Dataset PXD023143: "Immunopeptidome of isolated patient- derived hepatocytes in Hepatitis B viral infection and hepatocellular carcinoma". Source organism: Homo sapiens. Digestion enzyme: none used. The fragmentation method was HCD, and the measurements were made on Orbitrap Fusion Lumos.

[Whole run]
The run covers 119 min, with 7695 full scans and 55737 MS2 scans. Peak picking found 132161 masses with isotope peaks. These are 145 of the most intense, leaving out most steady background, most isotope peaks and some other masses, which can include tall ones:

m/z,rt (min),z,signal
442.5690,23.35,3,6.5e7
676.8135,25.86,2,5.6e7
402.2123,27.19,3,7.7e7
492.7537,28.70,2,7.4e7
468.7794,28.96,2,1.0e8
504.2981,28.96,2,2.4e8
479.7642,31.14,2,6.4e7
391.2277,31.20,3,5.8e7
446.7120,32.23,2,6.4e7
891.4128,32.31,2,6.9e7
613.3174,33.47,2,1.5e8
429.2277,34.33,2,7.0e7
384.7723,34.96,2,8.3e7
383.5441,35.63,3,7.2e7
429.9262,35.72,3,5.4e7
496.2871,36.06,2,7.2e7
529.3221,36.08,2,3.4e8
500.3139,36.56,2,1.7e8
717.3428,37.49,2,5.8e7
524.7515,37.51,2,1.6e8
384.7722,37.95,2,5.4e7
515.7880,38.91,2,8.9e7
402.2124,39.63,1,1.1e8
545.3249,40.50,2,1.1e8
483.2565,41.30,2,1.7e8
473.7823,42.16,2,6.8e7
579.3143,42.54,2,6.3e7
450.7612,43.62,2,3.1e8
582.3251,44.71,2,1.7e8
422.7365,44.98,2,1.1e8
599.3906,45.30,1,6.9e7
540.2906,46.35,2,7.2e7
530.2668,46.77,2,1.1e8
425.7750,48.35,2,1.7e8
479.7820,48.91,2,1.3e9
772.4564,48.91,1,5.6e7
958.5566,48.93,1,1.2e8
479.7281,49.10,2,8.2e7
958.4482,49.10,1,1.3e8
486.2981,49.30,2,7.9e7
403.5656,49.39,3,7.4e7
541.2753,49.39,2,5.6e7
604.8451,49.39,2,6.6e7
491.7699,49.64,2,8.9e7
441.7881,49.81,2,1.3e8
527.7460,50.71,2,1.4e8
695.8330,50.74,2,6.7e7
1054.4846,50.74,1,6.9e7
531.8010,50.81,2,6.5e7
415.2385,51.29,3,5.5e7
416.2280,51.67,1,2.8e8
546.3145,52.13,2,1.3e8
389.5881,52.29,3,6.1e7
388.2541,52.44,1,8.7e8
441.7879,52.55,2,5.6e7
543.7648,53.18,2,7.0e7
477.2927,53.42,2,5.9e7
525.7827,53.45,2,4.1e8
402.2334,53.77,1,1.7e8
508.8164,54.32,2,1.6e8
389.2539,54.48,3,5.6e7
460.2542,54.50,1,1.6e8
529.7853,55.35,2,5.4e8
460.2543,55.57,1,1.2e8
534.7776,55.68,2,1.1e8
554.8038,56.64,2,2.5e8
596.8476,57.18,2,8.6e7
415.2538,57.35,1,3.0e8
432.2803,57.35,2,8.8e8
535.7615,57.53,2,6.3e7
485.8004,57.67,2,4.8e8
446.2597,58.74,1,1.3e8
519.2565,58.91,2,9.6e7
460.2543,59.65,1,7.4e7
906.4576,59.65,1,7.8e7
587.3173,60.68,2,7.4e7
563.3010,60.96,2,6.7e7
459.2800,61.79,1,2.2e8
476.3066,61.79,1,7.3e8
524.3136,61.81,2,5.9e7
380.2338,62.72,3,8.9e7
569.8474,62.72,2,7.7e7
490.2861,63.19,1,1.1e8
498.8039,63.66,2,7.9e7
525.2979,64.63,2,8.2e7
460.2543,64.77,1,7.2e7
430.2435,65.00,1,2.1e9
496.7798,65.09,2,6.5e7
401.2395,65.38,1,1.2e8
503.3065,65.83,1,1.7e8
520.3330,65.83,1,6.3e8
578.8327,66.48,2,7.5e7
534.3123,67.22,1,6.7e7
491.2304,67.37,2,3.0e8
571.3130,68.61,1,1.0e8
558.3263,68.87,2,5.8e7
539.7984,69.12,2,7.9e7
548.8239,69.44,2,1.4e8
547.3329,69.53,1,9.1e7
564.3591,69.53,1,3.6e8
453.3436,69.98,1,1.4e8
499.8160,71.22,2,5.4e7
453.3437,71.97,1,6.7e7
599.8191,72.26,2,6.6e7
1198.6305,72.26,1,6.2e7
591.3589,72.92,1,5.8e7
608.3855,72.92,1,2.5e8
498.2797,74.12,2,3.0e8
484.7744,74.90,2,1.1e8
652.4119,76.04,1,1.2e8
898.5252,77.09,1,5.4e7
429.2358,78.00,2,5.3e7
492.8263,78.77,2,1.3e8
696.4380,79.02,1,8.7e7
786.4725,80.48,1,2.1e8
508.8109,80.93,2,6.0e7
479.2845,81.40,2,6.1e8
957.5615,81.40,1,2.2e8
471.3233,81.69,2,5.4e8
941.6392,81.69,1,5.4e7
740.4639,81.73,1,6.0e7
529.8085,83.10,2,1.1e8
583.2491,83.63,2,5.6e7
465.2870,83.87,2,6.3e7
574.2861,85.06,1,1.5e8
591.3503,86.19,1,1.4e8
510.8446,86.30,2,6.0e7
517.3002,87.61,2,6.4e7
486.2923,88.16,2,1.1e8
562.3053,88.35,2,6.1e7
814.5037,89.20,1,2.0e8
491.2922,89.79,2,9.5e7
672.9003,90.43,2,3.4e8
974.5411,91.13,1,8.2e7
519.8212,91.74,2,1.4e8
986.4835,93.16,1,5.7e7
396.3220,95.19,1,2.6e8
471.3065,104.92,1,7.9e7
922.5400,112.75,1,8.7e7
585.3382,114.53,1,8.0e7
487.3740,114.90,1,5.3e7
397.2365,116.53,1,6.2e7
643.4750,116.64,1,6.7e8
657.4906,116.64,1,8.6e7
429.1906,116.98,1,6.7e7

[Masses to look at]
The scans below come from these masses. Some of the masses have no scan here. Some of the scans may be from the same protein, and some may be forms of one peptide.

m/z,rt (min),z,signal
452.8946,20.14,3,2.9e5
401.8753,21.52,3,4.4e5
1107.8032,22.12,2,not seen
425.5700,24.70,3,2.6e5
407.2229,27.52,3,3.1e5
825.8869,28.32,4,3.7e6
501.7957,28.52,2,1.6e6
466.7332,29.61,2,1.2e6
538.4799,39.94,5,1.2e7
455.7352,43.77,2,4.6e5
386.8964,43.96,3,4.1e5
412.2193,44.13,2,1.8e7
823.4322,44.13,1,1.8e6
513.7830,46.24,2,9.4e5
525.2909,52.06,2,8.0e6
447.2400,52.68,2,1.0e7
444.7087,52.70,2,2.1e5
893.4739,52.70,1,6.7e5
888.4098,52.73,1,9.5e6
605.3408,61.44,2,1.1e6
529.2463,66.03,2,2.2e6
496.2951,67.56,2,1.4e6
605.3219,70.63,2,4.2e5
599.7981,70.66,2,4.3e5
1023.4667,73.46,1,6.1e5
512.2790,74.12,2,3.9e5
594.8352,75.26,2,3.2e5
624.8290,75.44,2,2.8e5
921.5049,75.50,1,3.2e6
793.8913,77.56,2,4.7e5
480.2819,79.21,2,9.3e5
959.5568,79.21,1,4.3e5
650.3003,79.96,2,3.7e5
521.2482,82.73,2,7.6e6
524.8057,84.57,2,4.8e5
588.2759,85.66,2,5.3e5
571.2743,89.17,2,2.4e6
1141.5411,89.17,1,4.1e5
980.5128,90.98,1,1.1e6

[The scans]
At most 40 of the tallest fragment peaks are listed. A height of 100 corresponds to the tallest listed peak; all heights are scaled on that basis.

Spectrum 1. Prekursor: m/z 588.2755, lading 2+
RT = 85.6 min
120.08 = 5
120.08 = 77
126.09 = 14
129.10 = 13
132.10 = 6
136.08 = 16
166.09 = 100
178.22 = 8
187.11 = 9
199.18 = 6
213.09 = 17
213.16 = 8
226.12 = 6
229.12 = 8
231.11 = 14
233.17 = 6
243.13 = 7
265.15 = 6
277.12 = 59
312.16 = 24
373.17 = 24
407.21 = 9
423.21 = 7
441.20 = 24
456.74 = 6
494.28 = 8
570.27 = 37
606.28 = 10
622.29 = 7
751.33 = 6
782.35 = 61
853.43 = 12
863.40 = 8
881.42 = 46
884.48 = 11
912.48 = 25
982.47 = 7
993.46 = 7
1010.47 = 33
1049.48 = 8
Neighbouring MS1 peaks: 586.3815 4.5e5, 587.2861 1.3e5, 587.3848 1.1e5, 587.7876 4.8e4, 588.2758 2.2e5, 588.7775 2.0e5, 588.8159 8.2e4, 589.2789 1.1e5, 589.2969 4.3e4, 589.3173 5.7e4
Annotation: 166.09 [y1]; 606.28 [y5]; 423.21 [b3]; 570.27 [b4]; 782.35 [b6]; 881.42 [b7]; 1010.47 [b8]; 277.12 [y2-H2O]; 863.40 [b7-H2O]; 853.43 [a7]; 982.47 [a8]; 213.09 [internal PD]; 229.12 [internal VE]; 312.16 [internal PDV]; 441.20 [internal PDVE]; 120.08 [Imm-F]; 136.08 [Imm-Y]
Match: KMYFPDVEF
Est. probability: 99%

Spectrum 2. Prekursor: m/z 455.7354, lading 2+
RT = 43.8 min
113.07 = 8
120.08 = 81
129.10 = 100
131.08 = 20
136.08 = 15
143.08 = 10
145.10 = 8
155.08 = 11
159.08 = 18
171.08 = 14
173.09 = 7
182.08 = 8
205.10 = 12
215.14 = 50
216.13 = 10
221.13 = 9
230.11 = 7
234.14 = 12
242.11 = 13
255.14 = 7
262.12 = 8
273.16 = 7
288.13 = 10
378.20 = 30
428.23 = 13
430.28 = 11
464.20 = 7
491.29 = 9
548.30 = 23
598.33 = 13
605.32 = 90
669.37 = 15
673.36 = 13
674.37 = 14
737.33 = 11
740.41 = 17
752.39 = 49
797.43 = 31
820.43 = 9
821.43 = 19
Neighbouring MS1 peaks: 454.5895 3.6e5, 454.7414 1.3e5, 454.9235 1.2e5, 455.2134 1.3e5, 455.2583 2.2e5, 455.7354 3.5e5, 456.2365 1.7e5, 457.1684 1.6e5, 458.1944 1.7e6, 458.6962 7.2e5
Annotation: 234.14 [y2]; 378.20 [y4]; 491.29 [y5]; 548.30 [y6]; 605.32 [y7]; 752.39 [y8]; 159.08 [b2]; 216.13 [y2-H2O]; 288.13 [b3-H2O]; 131.08 [a2]; 205.10 [internal FG]; 255.14 [internal GSK-H2O]; 262.12 [internal FGG]; 273.16 [internal GSK]; 120.08 [Imm-F]
Match: GTFGGLGSKS
Est. probability: 99%

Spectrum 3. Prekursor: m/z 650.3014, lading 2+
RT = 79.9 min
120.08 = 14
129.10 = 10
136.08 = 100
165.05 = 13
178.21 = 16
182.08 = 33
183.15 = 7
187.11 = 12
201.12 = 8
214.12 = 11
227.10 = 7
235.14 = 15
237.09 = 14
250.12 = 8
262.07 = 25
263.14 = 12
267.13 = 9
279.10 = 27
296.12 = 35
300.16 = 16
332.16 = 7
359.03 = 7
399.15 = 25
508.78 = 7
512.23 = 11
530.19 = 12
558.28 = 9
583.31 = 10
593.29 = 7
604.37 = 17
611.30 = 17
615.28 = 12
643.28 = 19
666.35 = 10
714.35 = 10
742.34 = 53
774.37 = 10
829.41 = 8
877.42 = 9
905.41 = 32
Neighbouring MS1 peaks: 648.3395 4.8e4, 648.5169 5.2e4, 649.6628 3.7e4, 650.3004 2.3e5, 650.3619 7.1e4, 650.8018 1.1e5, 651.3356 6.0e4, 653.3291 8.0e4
Annotation: 182.08 [y1]; 296.12 [y2]; 530.19 [b5]; 643.28 [b6]; 742.34 [b7]; 905.41 [b8]; 279.10 [y2-NH3]; 615.28 [a6]; 714.35 [a7]; 877.42 [a8]; 214.12 [internal VN]; 227.10 [internal PE]; 235.14 [internal VY-CO]; 263.14 [internal VY]; 399.15 [internal PEGD]; 512.23 [internal PEGDL]; 611.30 [internal PEGDLV]; 136.08 [Imm-Y]
Match: MPEGDLVYVNY
Est. probability: 99%

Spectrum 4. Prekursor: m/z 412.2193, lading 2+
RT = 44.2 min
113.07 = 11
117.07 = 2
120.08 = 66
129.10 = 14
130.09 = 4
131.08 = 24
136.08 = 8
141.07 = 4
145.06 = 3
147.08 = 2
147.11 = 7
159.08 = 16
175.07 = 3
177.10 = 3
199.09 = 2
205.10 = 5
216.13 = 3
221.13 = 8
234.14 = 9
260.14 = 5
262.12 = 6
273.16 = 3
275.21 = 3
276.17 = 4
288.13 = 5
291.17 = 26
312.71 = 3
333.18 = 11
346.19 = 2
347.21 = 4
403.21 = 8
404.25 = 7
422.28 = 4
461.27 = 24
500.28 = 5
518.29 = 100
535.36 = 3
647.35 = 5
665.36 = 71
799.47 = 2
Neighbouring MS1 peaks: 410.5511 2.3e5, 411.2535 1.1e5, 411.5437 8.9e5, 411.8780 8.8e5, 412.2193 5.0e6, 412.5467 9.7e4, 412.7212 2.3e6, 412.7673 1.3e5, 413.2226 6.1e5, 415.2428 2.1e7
Against scan 2, this peptide measures about 87.03 Da lighter. Shared peaks include scan 2's b2. Moved by the same mass: that scan's y2 to 147.11 (y1 here), y4 to 291.17 (y3 here), y5 to 404.25 (y4 here), y6 to 461.27 (y5 here), y7 to 518.29 (y6 here).
Annotation: 147.11 [y1]; 234.14 [y2]; 291.17 [y3]; 404.25 [y4]; 461.27 [y5]; 518.29 [y6]; 665.36 [y7]; 333.18 [y7²⁺]; 159.08 [b2]; 129.10 [y1-H2O]; 130.09 [y1-NH3]; 216.13 [y2-H2O]; 273.16 [y3-H2O]; 500.28 [y6-H2O]; 647.35 [y7-H2O]; 141.07 [b2-H2O]; 288.13 [b3-H2O]; 131.08 [a2]; 403.21 [parent-H2O²⁺]; 117.07 [internal GS-CO]; 145.06 [internal GS]; 177.10 [internal FG-CO]; 205.10 [internal FG]; 262.12 [internal FGG]; 120.08 [Imm-F]
Match: GTFGGLGSK
Est. probability: 99%

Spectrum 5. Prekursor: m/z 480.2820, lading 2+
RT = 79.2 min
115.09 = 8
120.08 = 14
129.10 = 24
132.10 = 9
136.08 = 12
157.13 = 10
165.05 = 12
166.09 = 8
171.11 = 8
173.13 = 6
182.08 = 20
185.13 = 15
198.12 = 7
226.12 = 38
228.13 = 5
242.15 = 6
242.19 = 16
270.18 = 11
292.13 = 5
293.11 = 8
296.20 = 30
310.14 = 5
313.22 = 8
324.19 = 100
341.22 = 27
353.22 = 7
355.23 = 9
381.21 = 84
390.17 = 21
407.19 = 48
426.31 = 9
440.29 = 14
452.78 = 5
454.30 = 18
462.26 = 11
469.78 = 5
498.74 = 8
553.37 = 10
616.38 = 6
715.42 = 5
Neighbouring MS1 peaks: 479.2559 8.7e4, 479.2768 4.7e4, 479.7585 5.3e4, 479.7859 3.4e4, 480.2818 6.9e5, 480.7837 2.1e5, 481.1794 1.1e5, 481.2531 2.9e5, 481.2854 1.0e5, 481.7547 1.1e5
Annotation: 182.08 [y1]; 310.14 [y2]; 407.19 [y3]; 185.13 [b2]; 341.22 [b4]; 454.30 [b5]; 553.37 [b6]; 292.13 [y2-H2O]; 293.11 [y2-NH3]; 390.17 [y3-NH3]; 157.13 [a2]; 313.22 [a4]; 426.31 [a5]; 228.13 [internal AVG]; 270.18 [internal VGL]; 136.08 [Imm-Y]
Match: IAVGLVPQY
Est. probability: 99%

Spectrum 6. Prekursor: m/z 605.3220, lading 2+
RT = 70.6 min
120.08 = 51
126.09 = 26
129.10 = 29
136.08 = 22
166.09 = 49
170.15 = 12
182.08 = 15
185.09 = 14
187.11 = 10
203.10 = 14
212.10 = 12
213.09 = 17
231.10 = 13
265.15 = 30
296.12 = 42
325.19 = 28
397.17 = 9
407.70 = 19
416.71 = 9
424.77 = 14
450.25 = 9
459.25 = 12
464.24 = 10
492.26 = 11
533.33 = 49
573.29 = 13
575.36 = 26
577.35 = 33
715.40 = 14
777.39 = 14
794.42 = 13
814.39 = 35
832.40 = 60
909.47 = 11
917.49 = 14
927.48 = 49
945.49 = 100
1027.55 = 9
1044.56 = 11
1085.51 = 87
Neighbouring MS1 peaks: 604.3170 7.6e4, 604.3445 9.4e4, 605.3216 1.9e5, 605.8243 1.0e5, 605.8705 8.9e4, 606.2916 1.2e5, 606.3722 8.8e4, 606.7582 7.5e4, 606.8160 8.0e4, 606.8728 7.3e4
Annotation: 166.09 [y1]; 265.15 [y2]; 231.10 [b2]; 573.29 [b5]; 832.40 [b8]; 416.71 [b8²⁺]; 945.49 [b9]; 1044.56 [b10]; 213.09 [b2-H2O]; 814.39 [b8-H2O]; 407.70 [b8-H2O²⁺]; 927.48 [b9-H2O]; 464.24 [b9-H2O²⁺]; 203.10 [a2]; 917.49 [a9]; 120.08 [Imm-F]
Match: TEDKVTGTLVF
Est. probability: 99%

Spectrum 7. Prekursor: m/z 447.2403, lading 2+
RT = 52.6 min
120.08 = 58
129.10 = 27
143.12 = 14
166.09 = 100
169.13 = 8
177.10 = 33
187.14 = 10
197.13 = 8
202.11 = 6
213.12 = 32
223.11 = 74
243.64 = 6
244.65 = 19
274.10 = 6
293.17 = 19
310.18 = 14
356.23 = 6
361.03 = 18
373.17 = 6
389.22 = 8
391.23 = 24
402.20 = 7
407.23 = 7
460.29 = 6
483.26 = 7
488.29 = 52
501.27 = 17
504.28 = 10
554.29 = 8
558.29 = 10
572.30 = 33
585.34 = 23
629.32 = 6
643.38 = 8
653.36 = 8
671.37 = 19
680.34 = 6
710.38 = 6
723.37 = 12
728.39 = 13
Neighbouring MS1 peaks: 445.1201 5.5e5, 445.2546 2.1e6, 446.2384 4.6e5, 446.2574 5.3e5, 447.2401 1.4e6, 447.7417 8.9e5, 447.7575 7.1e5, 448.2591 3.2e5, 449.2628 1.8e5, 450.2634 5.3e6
Annotation: 166.09 [y1]; 223.11 [y2]; 723.37 [y7]; 356.23 [b4]; 572.30 [b6]; 671.37 [b7]; 728.39 [b8]; 554.29 [b6-H2O]; 653.36 [b7-H2O]; 710.38 [b8-H2O]; 143.12 [a2]; 643.38 [a7]; 274.10 [internal GSE]; 373.17 [internal GSEV]; 402.20 [internal KGSE]; 120.08 [Imm-F]
Match: GLKGSEVGF
Est. probability: 99%

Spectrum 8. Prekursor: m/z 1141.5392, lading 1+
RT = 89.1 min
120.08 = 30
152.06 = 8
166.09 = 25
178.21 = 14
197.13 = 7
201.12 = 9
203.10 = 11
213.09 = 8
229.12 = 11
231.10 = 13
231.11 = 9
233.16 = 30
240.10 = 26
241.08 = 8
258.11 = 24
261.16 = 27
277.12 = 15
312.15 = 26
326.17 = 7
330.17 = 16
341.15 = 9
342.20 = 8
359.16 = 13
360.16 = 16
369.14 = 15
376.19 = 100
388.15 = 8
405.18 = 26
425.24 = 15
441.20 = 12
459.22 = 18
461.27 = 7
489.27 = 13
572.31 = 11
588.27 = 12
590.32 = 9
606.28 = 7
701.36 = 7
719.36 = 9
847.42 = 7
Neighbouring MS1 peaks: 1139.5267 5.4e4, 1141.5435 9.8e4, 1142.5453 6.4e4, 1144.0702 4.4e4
Annotation: 166.09 [y1]; 261.16 [b2]; 376.19 [b3]; 489.27 [b4]; 590.32 [b5]; 719.36 [b6]; 847.42 [b7]; 277.12 [y2-H2O]; 405.18 [y3-H2O]; 572.31 [b5-H2O]; 701.36 [b6-H2O]; 233.16 [a2]; 461.27 [a4]; 201.12 [internal LD-CO]; 203.10 [internal TE-CO]; 213.09 [internal TE-H2O]; 229.12 [internal LD]; 231.10 [internal TE]; 240.10 [internal EQ-H2O]; 258.11 [internal EQ]; 312.15 [internal DLT-H2O]; 330.17 [internal DLT]; 341.15 [internal TEQ-H2O]; 342.20 [internal LDL]; 359.16 [internal TEQ]; 120.08 [Imm-F]
Match: FLDLTEQEF
Est. probability: 99%

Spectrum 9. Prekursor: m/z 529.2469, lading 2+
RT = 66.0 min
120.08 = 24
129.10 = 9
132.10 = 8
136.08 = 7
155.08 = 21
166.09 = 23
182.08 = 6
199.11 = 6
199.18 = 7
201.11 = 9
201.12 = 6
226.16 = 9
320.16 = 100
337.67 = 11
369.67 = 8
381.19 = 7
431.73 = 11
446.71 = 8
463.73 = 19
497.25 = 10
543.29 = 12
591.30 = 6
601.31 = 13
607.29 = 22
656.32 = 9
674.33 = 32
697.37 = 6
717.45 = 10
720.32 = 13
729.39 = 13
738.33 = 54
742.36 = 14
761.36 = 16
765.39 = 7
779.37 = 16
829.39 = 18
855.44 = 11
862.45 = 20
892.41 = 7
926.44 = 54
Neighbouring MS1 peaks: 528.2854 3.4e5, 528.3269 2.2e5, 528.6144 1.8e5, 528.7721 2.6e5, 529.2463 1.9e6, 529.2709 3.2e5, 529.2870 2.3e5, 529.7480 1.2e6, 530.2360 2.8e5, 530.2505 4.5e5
Annotation: 166.09 [y1]; 320.16 [y3]; 829.39 [y7]; 926.44 [y8]; 463.73 [y8²⁺]; 591.30 [b5]; 738.33 [b6]; 369.67 [b6²⁺]; 892.41 [b8]; 446.71 [b8²⁺]; 765.39 [y7-CH4SO]; 862.45 [y8-CH4SO]; 431.73 [y8-CH4SO²⁺]; 674.33 [b6-CH4SO]; 720.32 [b6-H2O]; 201.11 [a2]; 497.25 [parent-CH4SO²⁺]; 155.08 [internal PG]; 226.16 [internal PK]; 607.29 [internal PKFSM[+15.9949]]; 120.08 [Imm-F]
Match: MPKFSM[+15.9949]PGF
Est. probability: 99%

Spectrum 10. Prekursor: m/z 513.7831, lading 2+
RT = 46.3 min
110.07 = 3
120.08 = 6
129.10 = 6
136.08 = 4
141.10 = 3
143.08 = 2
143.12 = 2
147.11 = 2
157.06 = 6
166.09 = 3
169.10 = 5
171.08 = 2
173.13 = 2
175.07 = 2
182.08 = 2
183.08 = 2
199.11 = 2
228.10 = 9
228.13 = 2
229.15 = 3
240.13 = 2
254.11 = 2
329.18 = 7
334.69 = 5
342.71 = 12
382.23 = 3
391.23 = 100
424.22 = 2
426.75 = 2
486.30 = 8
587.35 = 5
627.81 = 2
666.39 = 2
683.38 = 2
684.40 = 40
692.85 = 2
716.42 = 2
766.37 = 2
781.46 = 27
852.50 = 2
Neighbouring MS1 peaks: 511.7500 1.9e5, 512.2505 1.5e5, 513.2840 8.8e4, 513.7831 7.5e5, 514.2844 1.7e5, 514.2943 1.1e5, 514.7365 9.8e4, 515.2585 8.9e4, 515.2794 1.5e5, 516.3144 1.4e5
Annotation: 486.30 [y4]; 587.35 [y5]; 684.40 [y6]; 342.71 [y6²⁺]; 781.46 [y7]; 391.23 [y7²⁺]; 852.50 [y8]; 426.75 [y8²⁺]; 175.07 [b2]; 666.39 [y6-H2O]; 382.23 [y7-H2O²⁺]; 157.06 [b2-H2O]; 228.10 [b3-H2O]; 141.10 [internal AP-CO]; 169.10 [internal AP]; 199.11 [internal PT]
Match: SSAPPTPTRL
Est. probability: 99%

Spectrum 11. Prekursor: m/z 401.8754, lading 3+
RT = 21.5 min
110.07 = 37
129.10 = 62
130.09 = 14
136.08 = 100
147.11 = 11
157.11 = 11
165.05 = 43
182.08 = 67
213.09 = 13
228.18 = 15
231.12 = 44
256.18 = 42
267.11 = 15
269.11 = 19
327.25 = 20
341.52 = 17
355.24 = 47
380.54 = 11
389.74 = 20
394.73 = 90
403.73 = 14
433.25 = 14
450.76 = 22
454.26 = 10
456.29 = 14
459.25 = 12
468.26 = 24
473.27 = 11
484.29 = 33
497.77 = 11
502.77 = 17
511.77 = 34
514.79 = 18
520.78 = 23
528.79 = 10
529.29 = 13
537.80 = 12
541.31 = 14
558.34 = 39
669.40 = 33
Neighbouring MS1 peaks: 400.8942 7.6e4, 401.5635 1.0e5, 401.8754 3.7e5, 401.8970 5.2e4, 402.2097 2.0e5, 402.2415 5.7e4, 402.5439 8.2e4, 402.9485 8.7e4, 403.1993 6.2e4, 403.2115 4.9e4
Annotation: 182.08 [y1]; 269.11 [y2]; 256.18 [b2]; 355.24 [b3]; 484.29 [b4]; 541.31 [b5]; 669.40 [b6]; 403.73 [b7²⁺]; 468.26 [b8²⁺]; 511.77 [b9²⁺]; 394.73 [b7-H2O²⁺]; 459.25 [b8-H2O²⁺]; 502.77 [b9-H2O²⁺]; 228.18 [a2]; 327.25 [a3]; 456.29 [a4]; 267.11 [internal HE]; 110.07 [Imm-H]; 136.08 [Imm-Y]
Match: RVVEGKHESY
Est. probability: 99%

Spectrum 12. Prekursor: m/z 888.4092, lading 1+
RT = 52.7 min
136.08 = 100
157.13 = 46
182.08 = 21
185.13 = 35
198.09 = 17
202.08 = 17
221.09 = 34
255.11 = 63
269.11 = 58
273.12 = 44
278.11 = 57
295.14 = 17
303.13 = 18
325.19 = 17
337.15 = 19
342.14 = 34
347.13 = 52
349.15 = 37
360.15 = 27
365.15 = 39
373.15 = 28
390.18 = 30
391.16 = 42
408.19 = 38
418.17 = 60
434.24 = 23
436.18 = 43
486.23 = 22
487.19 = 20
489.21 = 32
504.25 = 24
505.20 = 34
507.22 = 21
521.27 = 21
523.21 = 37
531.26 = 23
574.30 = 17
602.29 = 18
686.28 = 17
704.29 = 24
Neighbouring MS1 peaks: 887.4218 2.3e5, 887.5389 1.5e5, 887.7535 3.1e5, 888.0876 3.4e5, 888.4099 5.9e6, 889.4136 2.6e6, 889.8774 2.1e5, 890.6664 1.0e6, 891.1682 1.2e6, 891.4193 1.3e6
Annotation: 182.08 [y1]; 269.11 [y2]; 704.29 [y7]; 185.13 [b2]; 523.21 [y6-H2O]; 686.28 [y7-H2O]; 531.26 [b6-H2O]; 602.29 [b7-H2O]; 157.13 [a2]; 202.08 [internal GGS]; 273.12 [internal GGSA]; 278.11 [internal YGG]; 303.13 [internal GSAS]; 365.15 [internal YGGS]; 136.08 [Imm-Y]
Match: AIYGGSASY
Est. probability: 90%
Next best: SFNSAISY (prob. 5%)
The fragments do not clearly separate these candidates.

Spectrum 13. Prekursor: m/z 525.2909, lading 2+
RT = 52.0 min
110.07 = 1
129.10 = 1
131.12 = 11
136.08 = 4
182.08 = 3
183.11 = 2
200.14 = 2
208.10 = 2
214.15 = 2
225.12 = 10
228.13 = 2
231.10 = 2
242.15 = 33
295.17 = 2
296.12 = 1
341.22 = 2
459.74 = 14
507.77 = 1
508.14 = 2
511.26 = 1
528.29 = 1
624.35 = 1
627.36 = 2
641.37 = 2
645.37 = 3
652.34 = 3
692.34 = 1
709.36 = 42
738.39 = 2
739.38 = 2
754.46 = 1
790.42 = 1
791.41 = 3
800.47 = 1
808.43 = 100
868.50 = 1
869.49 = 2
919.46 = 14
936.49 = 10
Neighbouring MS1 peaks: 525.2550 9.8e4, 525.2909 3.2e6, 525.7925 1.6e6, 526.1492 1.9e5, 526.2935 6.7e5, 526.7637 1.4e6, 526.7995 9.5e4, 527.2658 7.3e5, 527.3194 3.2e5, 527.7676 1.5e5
Annotation: 182.08 [y1]; 296.12 [y2]; 652.34 [y5]; 709.36 [y6]; 808.43 [y7]; 936.49 [y8]; 242.15 [b2]; 341.22 [b3]; 641.37 [b6]; 754.46 [b7]; 868.50 [b8]; 692.34 [y6-NH3]; 790.42 [y7-H2O]; 791.41 [y7-NH3]; 919.46 [y8-NH3]; 459.74 [y8-H2O²⁺]; 225.12 [b2-NH3]; 624.35 [b6-NH3]; 214.15 [a2]; 200.14 [internal QV-CO]; 228.13 [internal QV]; 136.08 [Imm-Y]
Match: IQVGSRINY
Est. probability: 99%

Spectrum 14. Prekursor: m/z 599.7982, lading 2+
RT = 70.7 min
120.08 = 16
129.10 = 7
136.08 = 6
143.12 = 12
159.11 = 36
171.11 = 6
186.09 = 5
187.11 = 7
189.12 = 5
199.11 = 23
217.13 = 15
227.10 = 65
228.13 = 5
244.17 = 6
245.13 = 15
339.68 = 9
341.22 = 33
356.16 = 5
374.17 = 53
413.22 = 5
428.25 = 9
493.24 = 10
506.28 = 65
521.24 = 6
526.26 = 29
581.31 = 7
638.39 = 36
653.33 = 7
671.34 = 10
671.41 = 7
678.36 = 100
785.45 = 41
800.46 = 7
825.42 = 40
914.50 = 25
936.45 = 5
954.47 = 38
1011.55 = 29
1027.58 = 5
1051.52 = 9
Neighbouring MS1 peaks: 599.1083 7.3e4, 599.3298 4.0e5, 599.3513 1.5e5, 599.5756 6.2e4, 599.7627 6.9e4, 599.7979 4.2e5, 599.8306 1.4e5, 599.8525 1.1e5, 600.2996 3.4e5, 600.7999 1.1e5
Annotation: 581.31 [y5]; 678.36 [y6]; 339.68 [y6²⁺]; 825.42 [y7]; 413.22 [y7²⁺]; 954.47 [y8]; 1051.52 [y9]; 526.26 [y9²⁺]; 245.13 [b2]; 374.17 [b3]; 521.24 [b4]; 493.24 [y4-NH3]; 936.45 [y8-H2O]; 356.16 [b3-H2O]; 217.13 [a2]; 199.11 [internal PE-CO]; 227.10 [internal PE]; 120.08 [Imm-F]; 136.08 [Imm-Y]
Match: FPEFPATRAY
Est. probability: 99%

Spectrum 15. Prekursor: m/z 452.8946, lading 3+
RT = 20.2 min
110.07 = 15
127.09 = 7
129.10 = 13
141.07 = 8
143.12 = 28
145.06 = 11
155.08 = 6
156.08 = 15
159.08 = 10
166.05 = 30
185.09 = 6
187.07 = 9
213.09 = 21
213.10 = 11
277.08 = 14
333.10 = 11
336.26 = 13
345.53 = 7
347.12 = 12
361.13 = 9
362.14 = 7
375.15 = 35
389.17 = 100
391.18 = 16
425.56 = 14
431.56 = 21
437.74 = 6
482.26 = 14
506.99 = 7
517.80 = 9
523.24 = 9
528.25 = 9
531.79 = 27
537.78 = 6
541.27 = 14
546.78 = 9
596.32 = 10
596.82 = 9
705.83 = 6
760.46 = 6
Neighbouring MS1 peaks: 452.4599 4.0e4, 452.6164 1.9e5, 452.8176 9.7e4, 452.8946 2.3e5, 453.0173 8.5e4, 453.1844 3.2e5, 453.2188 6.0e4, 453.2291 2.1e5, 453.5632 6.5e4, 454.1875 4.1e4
Annotation: 166.05 [y1]; 145.06 [b2]; 482.26 [b10²⁺]; 531.79 [b11²⁺]; 277.08 [y2-H2O]; 437.74 [b9-H2O²⁺]; 431.56 [parent-CH4SO³⁺]; 110.07 [Imm-H]
Match: SGSAHRPKAAVEM[+15.9949]
Est. probability: 90%

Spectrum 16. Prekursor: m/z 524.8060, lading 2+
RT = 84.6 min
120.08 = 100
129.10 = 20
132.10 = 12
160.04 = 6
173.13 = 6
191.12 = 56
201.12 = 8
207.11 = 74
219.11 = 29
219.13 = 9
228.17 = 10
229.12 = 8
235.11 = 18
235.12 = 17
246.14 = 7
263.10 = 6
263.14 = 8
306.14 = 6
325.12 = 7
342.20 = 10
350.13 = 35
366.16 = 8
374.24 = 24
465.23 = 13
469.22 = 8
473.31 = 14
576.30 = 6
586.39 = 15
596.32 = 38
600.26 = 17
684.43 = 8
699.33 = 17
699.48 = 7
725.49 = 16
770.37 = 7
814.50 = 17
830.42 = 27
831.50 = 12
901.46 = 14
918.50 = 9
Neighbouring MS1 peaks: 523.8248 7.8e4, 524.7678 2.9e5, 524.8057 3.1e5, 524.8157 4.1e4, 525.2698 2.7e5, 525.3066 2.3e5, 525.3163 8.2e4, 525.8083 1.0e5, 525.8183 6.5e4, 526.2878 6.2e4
Annotation: 132.10 [y1]; 246.14 [y2]; 374.24 [y3]; 473.31 [y4]; 586.39 [y5]; 699.48 [y6]; 814.50 [y7]; 235.11 [b2]; 350.13 [b3]; 576.30 [b5]; 229.12 [y2-NH3]; 207.11 [a2]; 228.17 [internal VK]; 263.10 [internal FD]; 342.20 [internal DLL]; 120.08 [Imm-F]
Match: SFDLLVKNL
Est. probability: 99%
Another precursor seems to contribute: FASFPHMVL, charge 2, m/z 524.77; its peaks: 219.11 [b2]; 306.14 [b3]; 596.32 [y5]; 830.42 [y7]; 901.46 [y8]

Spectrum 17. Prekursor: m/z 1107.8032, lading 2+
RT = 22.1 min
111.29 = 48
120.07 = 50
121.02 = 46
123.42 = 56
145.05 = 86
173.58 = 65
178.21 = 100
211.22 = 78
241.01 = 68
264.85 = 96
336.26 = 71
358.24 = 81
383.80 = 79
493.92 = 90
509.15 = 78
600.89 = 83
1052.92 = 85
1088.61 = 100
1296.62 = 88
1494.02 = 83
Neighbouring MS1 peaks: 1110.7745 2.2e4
Annotation: no ion series assigned
Match: no peptide assigned

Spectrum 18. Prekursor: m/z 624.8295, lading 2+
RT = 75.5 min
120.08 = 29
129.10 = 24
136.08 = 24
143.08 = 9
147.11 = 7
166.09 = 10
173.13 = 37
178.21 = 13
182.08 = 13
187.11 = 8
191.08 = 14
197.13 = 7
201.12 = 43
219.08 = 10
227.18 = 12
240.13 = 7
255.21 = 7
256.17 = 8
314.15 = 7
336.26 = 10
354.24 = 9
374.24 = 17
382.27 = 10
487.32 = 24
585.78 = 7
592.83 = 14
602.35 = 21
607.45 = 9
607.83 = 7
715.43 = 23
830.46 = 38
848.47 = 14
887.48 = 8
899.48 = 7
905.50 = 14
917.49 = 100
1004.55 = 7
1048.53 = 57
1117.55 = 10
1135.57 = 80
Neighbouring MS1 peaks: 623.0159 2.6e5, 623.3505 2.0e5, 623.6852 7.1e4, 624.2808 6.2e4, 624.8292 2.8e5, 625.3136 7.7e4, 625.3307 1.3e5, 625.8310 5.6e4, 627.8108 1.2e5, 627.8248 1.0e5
Annotation: 147.11 [y1]; 374.24 [y3]; 487.32 [y4]; 602.35 [y5]; 715.43 [y6]; 830.46 [y7]; 917.49 [y8]; 1048.53 [y9]; 1135.57 [y10]; 201.12 [b2]; 129.10 [y1-H2O]; 899.48 [y8-H2O]; 1117.55 [y10-H2O]; 314.15 [b3-H2O]; 173.13 [a2]; 191.08 [internal SM-CO]; 219.08 [internal SM]
Match: ISMSDIDLNLK
Est. probability: 99%

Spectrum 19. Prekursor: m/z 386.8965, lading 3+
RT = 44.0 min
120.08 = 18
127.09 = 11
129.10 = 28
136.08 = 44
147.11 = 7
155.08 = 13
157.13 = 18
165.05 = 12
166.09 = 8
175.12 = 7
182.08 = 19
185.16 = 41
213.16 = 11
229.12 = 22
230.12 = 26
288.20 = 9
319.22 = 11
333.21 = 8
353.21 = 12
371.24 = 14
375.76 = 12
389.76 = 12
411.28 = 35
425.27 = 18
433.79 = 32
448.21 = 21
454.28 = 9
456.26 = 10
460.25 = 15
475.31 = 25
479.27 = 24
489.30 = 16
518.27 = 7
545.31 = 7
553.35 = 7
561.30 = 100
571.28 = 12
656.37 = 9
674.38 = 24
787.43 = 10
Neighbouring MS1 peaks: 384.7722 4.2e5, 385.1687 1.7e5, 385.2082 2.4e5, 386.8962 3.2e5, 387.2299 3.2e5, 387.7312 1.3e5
Annotation: 182.08 [y1]; 333.21 [b6²⁺]; 389.76 [b7²⁺]; 425.27 [b8²⁺]; 489.30 [b9²⁺]; 479.27 [y8-NH3²⁺]; 157.13 [a2]; 136.08 [Imm-Y]
Match: ALPRRALAQY
Est. probability: 90%

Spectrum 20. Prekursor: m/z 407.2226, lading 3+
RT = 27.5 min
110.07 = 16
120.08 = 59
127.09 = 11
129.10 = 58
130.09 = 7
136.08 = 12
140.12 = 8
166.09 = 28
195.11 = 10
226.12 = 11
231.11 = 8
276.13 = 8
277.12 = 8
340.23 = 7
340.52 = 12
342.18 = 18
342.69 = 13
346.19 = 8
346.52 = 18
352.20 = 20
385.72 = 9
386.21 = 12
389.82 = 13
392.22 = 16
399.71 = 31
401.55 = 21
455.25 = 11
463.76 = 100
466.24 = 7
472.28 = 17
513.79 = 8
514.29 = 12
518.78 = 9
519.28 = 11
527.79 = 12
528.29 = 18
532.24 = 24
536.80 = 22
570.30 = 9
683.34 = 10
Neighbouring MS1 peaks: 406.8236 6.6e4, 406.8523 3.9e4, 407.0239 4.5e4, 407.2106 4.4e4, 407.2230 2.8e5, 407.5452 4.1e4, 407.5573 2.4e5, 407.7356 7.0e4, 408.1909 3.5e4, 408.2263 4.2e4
Annotation: 166.09 [y1]; 342.69 [b5²⁺]; 399.71 [b6²⁺]; 463.76 [b7²⁺]; 527.79 [b8²⁺]; 276.13 [y2-H2O]; 277.12 [y2-NH3]; 127.09 [b2-NH3²⁺]; 455.25 [b7-NH3²⁺]; 518.78 [b8-H2O²⁺]; 519.28 [b8-NH3²⁺]; 401.55 [parent-NH3³⁺]; 120.08 [Imm-F]
Match: RLREENKQF
Est. probability: 99%

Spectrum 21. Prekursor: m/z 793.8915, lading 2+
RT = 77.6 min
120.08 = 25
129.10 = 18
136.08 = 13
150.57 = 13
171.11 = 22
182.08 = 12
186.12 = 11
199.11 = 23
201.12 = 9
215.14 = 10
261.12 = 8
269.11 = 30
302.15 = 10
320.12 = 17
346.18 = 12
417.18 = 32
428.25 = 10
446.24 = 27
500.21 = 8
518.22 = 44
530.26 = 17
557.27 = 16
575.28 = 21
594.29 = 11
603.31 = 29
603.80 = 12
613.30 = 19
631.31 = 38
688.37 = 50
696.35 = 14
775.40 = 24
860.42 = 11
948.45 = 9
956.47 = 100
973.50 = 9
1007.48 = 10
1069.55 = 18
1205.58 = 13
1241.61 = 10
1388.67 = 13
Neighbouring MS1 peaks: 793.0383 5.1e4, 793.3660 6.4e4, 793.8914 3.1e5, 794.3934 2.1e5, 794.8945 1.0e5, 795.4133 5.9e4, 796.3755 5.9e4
Annotation: 182.08 [y1]; 269.11 [y2]; 696.35 [y6]; 956.47 [y8]; 1069.55 [y9]; 1241.61 [y11]; 1388.67 [y12]; 199.11 [b2]; 346.18 [b3]; 518.22 [b5]; 631.31 [b6]; 948.45 [b9]; 1205.58 [b11]; 500.21 [b5-H2O]; 613.30 [b6-H2O]; 530.26 [b10-NH3²⁺]; 594.29 [b11-H2O²⁺]; 171.11 [a2]; 603.31 [a6]; 186.12 [internal GK]; 201.12 [internal IS]; 261.12 [internal PY]; 302.15 [internal PFG]; 320.12 [internal FGD]; 417.18 [internal PFGD]; 428.25 [internal GKEI]; 446.24 [internal PYGK]; 575.28 [internal PYGKE]; 688.37 [internal PYGKEI]; 120.08 [Imm-F]; 136.08 [Imm-Y]
Match: TPFGDIPYGKEISY
Est. probability: 99%

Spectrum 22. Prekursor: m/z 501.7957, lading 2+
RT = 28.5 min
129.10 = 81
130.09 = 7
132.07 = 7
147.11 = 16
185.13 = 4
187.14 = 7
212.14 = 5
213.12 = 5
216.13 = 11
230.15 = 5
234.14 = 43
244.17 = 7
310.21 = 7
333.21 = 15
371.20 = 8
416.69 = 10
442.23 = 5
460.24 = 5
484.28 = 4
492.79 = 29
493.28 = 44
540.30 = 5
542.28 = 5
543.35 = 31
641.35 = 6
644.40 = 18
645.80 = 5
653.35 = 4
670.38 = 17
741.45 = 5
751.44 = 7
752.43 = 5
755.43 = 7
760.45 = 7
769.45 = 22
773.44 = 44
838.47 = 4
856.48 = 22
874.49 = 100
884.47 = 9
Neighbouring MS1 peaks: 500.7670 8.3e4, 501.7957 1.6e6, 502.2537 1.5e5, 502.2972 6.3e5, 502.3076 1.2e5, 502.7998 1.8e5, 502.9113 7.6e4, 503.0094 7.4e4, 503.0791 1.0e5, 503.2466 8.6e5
Annotation: 147.11 [y1]; 234.14 [y2]; 333.21 [y3]; 543.35 [y5]; 644.40 [y6]; 773.44 [y7]; 874.49 [y8]; 230.15 [b2]; 460.24 [b4]; 670.38 [b6]; 769.45 [b7]; 856.48 [b8]; 129.10 [y1-H2O]; 130.09 [y1-NH3]; 216.13 [y2-H2O]; 755.43 [y7-H2O]; 212.14 [b2-H2O]; 213.12 [b2-NH3]; 442.23 [b4-H2O]; 653.35 [b6-NH3]; 838.47 [b8-H2O]; 741.45 [a7]; 492.79 [parent-H2O²⁺]; 493.28 [parent-NH3²⁺]; 310.21 [internal PIV]
Match: KTETPIVSK
Est. probability: 99%

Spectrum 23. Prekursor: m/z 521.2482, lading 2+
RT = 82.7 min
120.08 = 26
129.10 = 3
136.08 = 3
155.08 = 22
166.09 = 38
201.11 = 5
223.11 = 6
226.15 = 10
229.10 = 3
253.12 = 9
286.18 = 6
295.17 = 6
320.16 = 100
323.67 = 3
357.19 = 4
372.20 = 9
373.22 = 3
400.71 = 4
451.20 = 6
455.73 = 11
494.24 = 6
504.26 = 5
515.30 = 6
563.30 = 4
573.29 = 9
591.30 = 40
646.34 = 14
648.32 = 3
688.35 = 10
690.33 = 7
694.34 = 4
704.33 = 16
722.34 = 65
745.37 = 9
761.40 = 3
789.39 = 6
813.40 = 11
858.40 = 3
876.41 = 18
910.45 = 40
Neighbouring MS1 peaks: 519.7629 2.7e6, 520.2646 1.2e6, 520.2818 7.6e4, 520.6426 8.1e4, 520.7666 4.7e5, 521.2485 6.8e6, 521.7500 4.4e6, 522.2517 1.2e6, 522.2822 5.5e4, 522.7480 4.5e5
Against scan 9, the neutral mass is about 16.00 Da lighter. Shared peaks include scan 9's b5, y1 and y3. Moved by the same mass, divided by the ion's charge: that scan's b6 to 722.34, b8 to 876.41, y7 to 813.40, y8 to 910.45, y8²⁺ to 455.73.
Annotation: 166.09 [y1]; 223.11 [y2]; 320.16 [y3]; 451.20 [y4]; 813.40 [y7]; 910.45 [y8]; 455.73 [y8²⁺]; 229.10 [b2]; 357.19 [b3]; 504.26 [b4]; 591.30 [b5]; 722.34 [b6]; 876.41 [b8]; 573.29 [b5-H2O]; 704.33 [b6-H2O]; 858.40 [b8-H2O]; 201.11 [a2]; 563.30 [a5]; 694.34 [a6]; 155.08 [internal PG]; 226.15 [internal PK]; 373.22 [internal PKF]; 494.24 [internal KFSM]; 688.35 [internal PKFSMP]; 120.08 [Imm-F]
Match: MPKFSMPGF
Est. probability: 99%

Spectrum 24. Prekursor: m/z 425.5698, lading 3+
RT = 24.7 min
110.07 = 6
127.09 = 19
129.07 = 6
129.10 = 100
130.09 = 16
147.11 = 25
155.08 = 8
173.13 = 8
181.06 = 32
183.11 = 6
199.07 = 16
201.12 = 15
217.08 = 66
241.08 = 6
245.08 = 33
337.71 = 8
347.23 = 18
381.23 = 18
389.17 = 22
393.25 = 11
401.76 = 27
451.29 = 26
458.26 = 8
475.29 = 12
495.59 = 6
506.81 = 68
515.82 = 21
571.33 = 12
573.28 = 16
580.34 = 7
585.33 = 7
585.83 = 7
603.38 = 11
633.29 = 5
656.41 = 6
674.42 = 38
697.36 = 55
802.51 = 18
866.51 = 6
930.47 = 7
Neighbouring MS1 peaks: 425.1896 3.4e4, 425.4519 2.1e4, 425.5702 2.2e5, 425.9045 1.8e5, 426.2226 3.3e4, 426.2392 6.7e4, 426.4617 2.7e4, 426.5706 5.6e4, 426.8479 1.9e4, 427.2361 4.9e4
Annotation: 147.11 [y1]; 347.23 [y3]; 475.29 [y4]; 603.38 [y5]; 674.42 [y6]; 337.71 [y6²⁺]; 802.51 [y7]; 401.76 [y7²⁺]; 451.29 [y8²⁺]; 515.82 [y9²⁺]; 580.34 [y10²⁺]; 245.08 [b2]; 129.10 [y1-H2O]; 130.09 [y1-NH3]; 458.26 [y4-NH3]; 656.41 [y6-H2O]; 393.25 [y7-NH3²⁺]; 506.81 [y9-H2O²⁺]; 571.33 [y10-H2O²⁺]; 217.08 [a2]; 173.13 [internal SL-CO]; 183.11 [internal SL-H2O]; 201.12 [internal SL]
Match: DEEVKAKQSLK
Est. probability: 99%

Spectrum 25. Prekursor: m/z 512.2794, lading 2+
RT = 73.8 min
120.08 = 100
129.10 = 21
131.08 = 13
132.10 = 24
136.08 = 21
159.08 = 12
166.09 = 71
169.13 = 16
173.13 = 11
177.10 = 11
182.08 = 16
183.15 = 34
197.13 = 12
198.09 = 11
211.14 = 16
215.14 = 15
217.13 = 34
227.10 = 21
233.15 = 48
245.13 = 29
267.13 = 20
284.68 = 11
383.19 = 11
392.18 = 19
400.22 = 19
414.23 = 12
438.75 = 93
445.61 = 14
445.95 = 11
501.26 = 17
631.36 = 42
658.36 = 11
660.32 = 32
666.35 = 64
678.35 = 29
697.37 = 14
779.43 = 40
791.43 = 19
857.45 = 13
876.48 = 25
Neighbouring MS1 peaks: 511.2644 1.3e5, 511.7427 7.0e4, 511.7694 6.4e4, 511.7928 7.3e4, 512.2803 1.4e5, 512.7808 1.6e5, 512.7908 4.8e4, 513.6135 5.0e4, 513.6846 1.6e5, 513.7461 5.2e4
Annotation: 166.09 [y1]; 267.13 [y2]; 666.35 [y6]; 779.43 [y7]; 876.48 [y8]; 438.75 [y8²⁺]; 245.13 [b2]; 658.36 [b6]; 217.13 [a2]; 183.15 [internal PI-CO]; 211.14 [internal PI]; 383.19 [internal PIGD]; 400.22 [internal GDKV]; 414.23 [internal IGDK]; 120.08 [Imm-F]
Match: FPIGDKVTF
Est. probability: 99%

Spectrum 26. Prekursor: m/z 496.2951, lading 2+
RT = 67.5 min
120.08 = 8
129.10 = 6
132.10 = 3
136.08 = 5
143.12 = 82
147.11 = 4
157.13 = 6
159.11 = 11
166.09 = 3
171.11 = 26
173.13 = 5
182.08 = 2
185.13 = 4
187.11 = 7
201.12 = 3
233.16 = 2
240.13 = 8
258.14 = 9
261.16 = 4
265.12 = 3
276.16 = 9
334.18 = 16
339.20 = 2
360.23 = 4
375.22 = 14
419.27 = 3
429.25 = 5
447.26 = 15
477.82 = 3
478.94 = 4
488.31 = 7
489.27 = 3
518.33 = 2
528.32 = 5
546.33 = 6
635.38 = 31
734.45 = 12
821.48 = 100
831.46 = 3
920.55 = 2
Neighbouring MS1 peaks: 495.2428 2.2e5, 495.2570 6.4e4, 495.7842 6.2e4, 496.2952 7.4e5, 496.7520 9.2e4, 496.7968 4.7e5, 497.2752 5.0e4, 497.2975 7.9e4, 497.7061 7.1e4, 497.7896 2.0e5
Annotation: 147.11 [y1]; 276.16 [y2]; 375.22 [y3]; 488.31 [y4]; 635.38 [y5]; 734.45 [y6]; 821.48 [y7]; 920.55 [y8]; 171.11 [b2]; 258.14 [b3]; 129.10 [y1-H2O]; 240.13 [b3-H2O]; 339.20 [b4-H2O]; 143.12 [a2]; 159.11 [internal VS-CO]; 187.11 [internal VS]; 233.16 [internal FL-CO]; 261.16 [internal FL]; 334.18 [internal SVF]; 360.23 [internal VFL]; 447.26 [internal SVFL]; 489.27 [internal FLVE]; 120.08 [Imm-F]
Match: AVSVFLVEK
Est. probability: 99%

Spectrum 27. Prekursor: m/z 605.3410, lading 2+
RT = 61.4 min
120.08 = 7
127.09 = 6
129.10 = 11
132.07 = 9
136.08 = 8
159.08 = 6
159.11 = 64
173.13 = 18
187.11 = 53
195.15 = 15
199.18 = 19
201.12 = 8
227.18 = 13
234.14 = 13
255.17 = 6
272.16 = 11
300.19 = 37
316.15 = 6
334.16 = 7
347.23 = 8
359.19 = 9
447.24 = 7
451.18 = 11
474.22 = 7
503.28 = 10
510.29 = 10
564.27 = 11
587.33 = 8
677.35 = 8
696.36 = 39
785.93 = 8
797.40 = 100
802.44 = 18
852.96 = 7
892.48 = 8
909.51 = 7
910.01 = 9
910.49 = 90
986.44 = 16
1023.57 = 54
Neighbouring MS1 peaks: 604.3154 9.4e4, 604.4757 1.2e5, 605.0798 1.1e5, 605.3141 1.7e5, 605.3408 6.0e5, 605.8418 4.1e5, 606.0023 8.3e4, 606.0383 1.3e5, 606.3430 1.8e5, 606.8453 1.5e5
Annotation: 234.14 [y2]; 347.23 [y3]; 510.29 [y4]; 696.36 [y6]; 797.40 [y7]; 910.49 [y8]; 1023.57 [y9]; 187.11 [b2]; 300.19 [b3]; 129.10 [y1-H2O]; 892.48 [y8-H2O]; 503.28 [y9-H2O²⁺]; 159.11 [a2]; 159.08 [internal TG]; 173.13 [internal IS-CO]; 199.18 [internal IL-CO]; 201.12 [internal IS]; 227.18 [internal IL]; 272.16 [internal LTG]; 451.18 [internal TGEY]; 136.08 [Imm-Y]
Match: SVILTGEYISK
Est. probability: 99%

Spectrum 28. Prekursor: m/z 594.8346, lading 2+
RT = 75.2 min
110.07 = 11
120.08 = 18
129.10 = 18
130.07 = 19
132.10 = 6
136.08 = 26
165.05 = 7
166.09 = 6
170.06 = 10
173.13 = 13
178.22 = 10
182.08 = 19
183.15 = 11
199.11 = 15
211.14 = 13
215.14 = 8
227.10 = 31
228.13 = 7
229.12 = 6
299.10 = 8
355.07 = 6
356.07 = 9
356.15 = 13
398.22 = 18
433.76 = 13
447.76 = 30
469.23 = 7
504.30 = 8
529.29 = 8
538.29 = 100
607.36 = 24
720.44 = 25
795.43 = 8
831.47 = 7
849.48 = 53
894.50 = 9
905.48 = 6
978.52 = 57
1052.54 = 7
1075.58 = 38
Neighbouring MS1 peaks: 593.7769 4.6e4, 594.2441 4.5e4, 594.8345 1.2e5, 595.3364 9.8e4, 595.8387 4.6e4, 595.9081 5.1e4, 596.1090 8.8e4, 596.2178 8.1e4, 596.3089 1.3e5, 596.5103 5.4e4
Annotation: 182.08 [y1]; 607.36 [y5]; 720.44 [y6]; 849.48 [y7]; 978.52 [y8]; 1075.58 [y9]; 538.29 [y9²⁺]; 211.14 [b2]; 469.23 [b4]; 795.43 [b7]; 398.22 [b7²⁺]; 504.30 [b9²⁺]; 831.47 [y7-H2O]; 529.29 [y9-H2O²⁺]; 183.15 [a2]; 199.11 [internal PE-CO]; 227.10 [internal PE]; 356.15 [internal PEE]; 136.08 [Imm-Y]
Match: IPEELGRLVY
Est. probability: 95%

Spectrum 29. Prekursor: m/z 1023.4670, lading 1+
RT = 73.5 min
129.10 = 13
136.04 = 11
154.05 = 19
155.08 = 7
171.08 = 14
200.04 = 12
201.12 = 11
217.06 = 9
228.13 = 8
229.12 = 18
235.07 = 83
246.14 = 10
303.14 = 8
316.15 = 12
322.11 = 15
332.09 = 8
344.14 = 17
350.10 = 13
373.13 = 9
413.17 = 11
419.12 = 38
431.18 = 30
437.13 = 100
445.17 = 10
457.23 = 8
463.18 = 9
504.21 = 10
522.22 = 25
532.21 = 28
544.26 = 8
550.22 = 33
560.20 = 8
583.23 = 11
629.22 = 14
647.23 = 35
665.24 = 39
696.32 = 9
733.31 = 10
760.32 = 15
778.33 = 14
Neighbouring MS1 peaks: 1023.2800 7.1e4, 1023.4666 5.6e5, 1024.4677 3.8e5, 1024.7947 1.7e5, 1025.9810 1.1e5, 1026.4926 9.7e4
Annotation: 246.14 [y2]; 235.07 [b2]; 322.11 [b3]; 437.13 [b4]; 550.22 [b5]; 665.24 [b6]; 778.33 [b7]; 228.13 [y2-H2O]; 457.23 [y4-NH3]; 171.08 [b2-CH4SO]; 373.13 [b4-CH4SO]; 419.12 [b4-H2O]; 532.21 [b5-H2O]; 647.23 [b6-H2O]; 760.32 [b7-H2O]; 522.22 [a5]; 201.12 [internal DI-CO]; 229.12 [internal DI]; 316.15 [internal SDI]; 332.09 [internal M[+15.9949]SD-H2O]; 344.14 [internal DID]; 350.10 [internal M[+15.9949]SD]; 431.18 [internal SDID]; 463.18 [internal M[+15.9949]SDI]
Match: SM[+15.9949]SDIDLNL
Est. probability: 99%

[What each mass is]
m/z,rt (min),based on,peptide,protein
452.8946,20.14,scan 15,SGSAHRPKAAVEM[+15.9949],SLC2A2
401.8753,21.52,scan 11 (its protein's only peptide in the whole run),RVVEGKHESY,CYTH4 (rests on one peptide)
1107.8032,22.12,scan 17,no label,-
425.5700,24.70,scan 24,DEEVKAKQSLK,SLC2A2
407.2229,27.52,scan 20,RLREENKQF,VAPB
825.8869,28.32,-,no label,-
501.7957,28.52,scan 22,KTETPIVSK,VAPB
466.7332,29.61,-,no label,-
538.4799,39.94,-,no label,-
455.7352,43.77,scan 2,GTFGGLGSKS,AHNAK
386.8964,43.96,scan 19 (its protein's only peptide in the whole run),ALPRRALAQY,PXMP2 (rests on one peptide)
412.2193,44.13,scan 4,GTFGGLGSK,AHNAK
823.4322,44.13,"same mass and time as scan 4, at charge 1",GTFGGLGSK,AHNAK
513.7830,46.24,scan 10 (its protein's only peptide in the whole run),SSAPPTPTRL,RBL2 (rests on one peptide)
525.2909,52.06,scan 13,IQVGSRINY,CR1
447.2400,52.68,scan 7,GLKGSEVGF,AHNAK
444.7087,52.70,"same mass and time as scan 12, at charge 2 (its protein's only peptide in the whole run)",AIYGGSASY,DUSP16 (rests on one peptide)
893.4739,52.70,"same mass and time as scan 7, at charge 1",GLKGSEVGF,AHNAK
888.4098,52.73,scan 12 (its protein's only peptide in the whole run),AIYGGSASY,DUSP16 (rests on one peptide)
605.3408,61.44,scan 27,SVILTGEYISK,ABLIM3
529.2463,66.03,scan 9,MPKFSM[+15.9949]PGF,AHNAK
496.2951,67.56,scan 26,AVSVFLVEK,SLC2A2
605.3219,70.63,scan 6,TEDKVTGTLVF,SLC2A2
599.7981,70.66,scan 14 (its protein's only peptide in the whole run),FPEFPATRAY,CCDC50 (rests on one peptide)
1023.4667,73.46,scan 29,SM[+15.9949]SDIDLNL,AHNAK
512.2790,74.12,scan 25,FPIGDKVTF,ABLIM3
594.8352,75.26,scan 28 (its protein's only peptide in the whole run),IPEELGRLVY,ATP9B (rests on one peptide)
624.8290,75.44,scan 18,ISMSDIDLNLK,AHNAK
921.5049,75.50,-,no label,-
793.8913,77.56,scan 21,TPFGDIPYGKEISY,CR1
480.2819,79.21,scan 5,IAVGLVPQY,SPRYD3
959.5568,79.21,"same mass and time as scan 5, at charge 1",IAVGLVPQY,SPRYD3
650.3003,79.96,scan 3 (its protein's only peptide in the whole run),MPEGDLVYVNY,FOLH1 (or a close relative) (rests on one peptide)
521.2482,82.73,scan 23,MPKFSMPGF,AHNAK
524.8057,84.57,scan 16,SFDLLVKNL,CACYBP
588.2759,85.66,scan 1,KMYFPDVEF,AHNAK
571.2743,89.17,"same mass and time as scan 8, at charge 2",FLDLTEQEF,EIF3L
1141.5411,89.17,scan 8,FLDLTEQEF,EIF3L
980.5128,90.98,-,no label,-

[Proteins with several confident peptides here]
- Scans 1, 2, 4, 7, 9, 18, 23 and 29: 7 peptides of Neuroblast differentiation-associated protein AHNAK (AHNAK, Q09666). These scans cover residues 882-890, 4519-4529, 5087-5095, 5526-5534 and 5823-5832 of its 5890 residues.
- Scans 6, 15, 24 and 26: 4 peptides of Solute carrier family 2, facilitated glucose transporter member 2 (SLC2A2, P11168). These scans cover residues 2-12, 251-261, 354-362 and 503-515 of its 524 residues.
- Scans 13 and 21: 2 peptides of Complement receptor type 1 (CR1, P17927). These scans cover residues 571-579 and 1788-1801 of its 2039 residues.
- Scans 20 and 22: 2 peptides of Vesicle-associated membrane protein-associated protein B/C (VAPB, O95292). These scans cover residues 147-155 and 182-190 of its 243 residues.
- Scans 25 and 27: 2 peptides of Actin-binding LIM protein 3 (ABLIM3, O94929). These scans cover residues 115-123 and 182-192 of its 683 residues.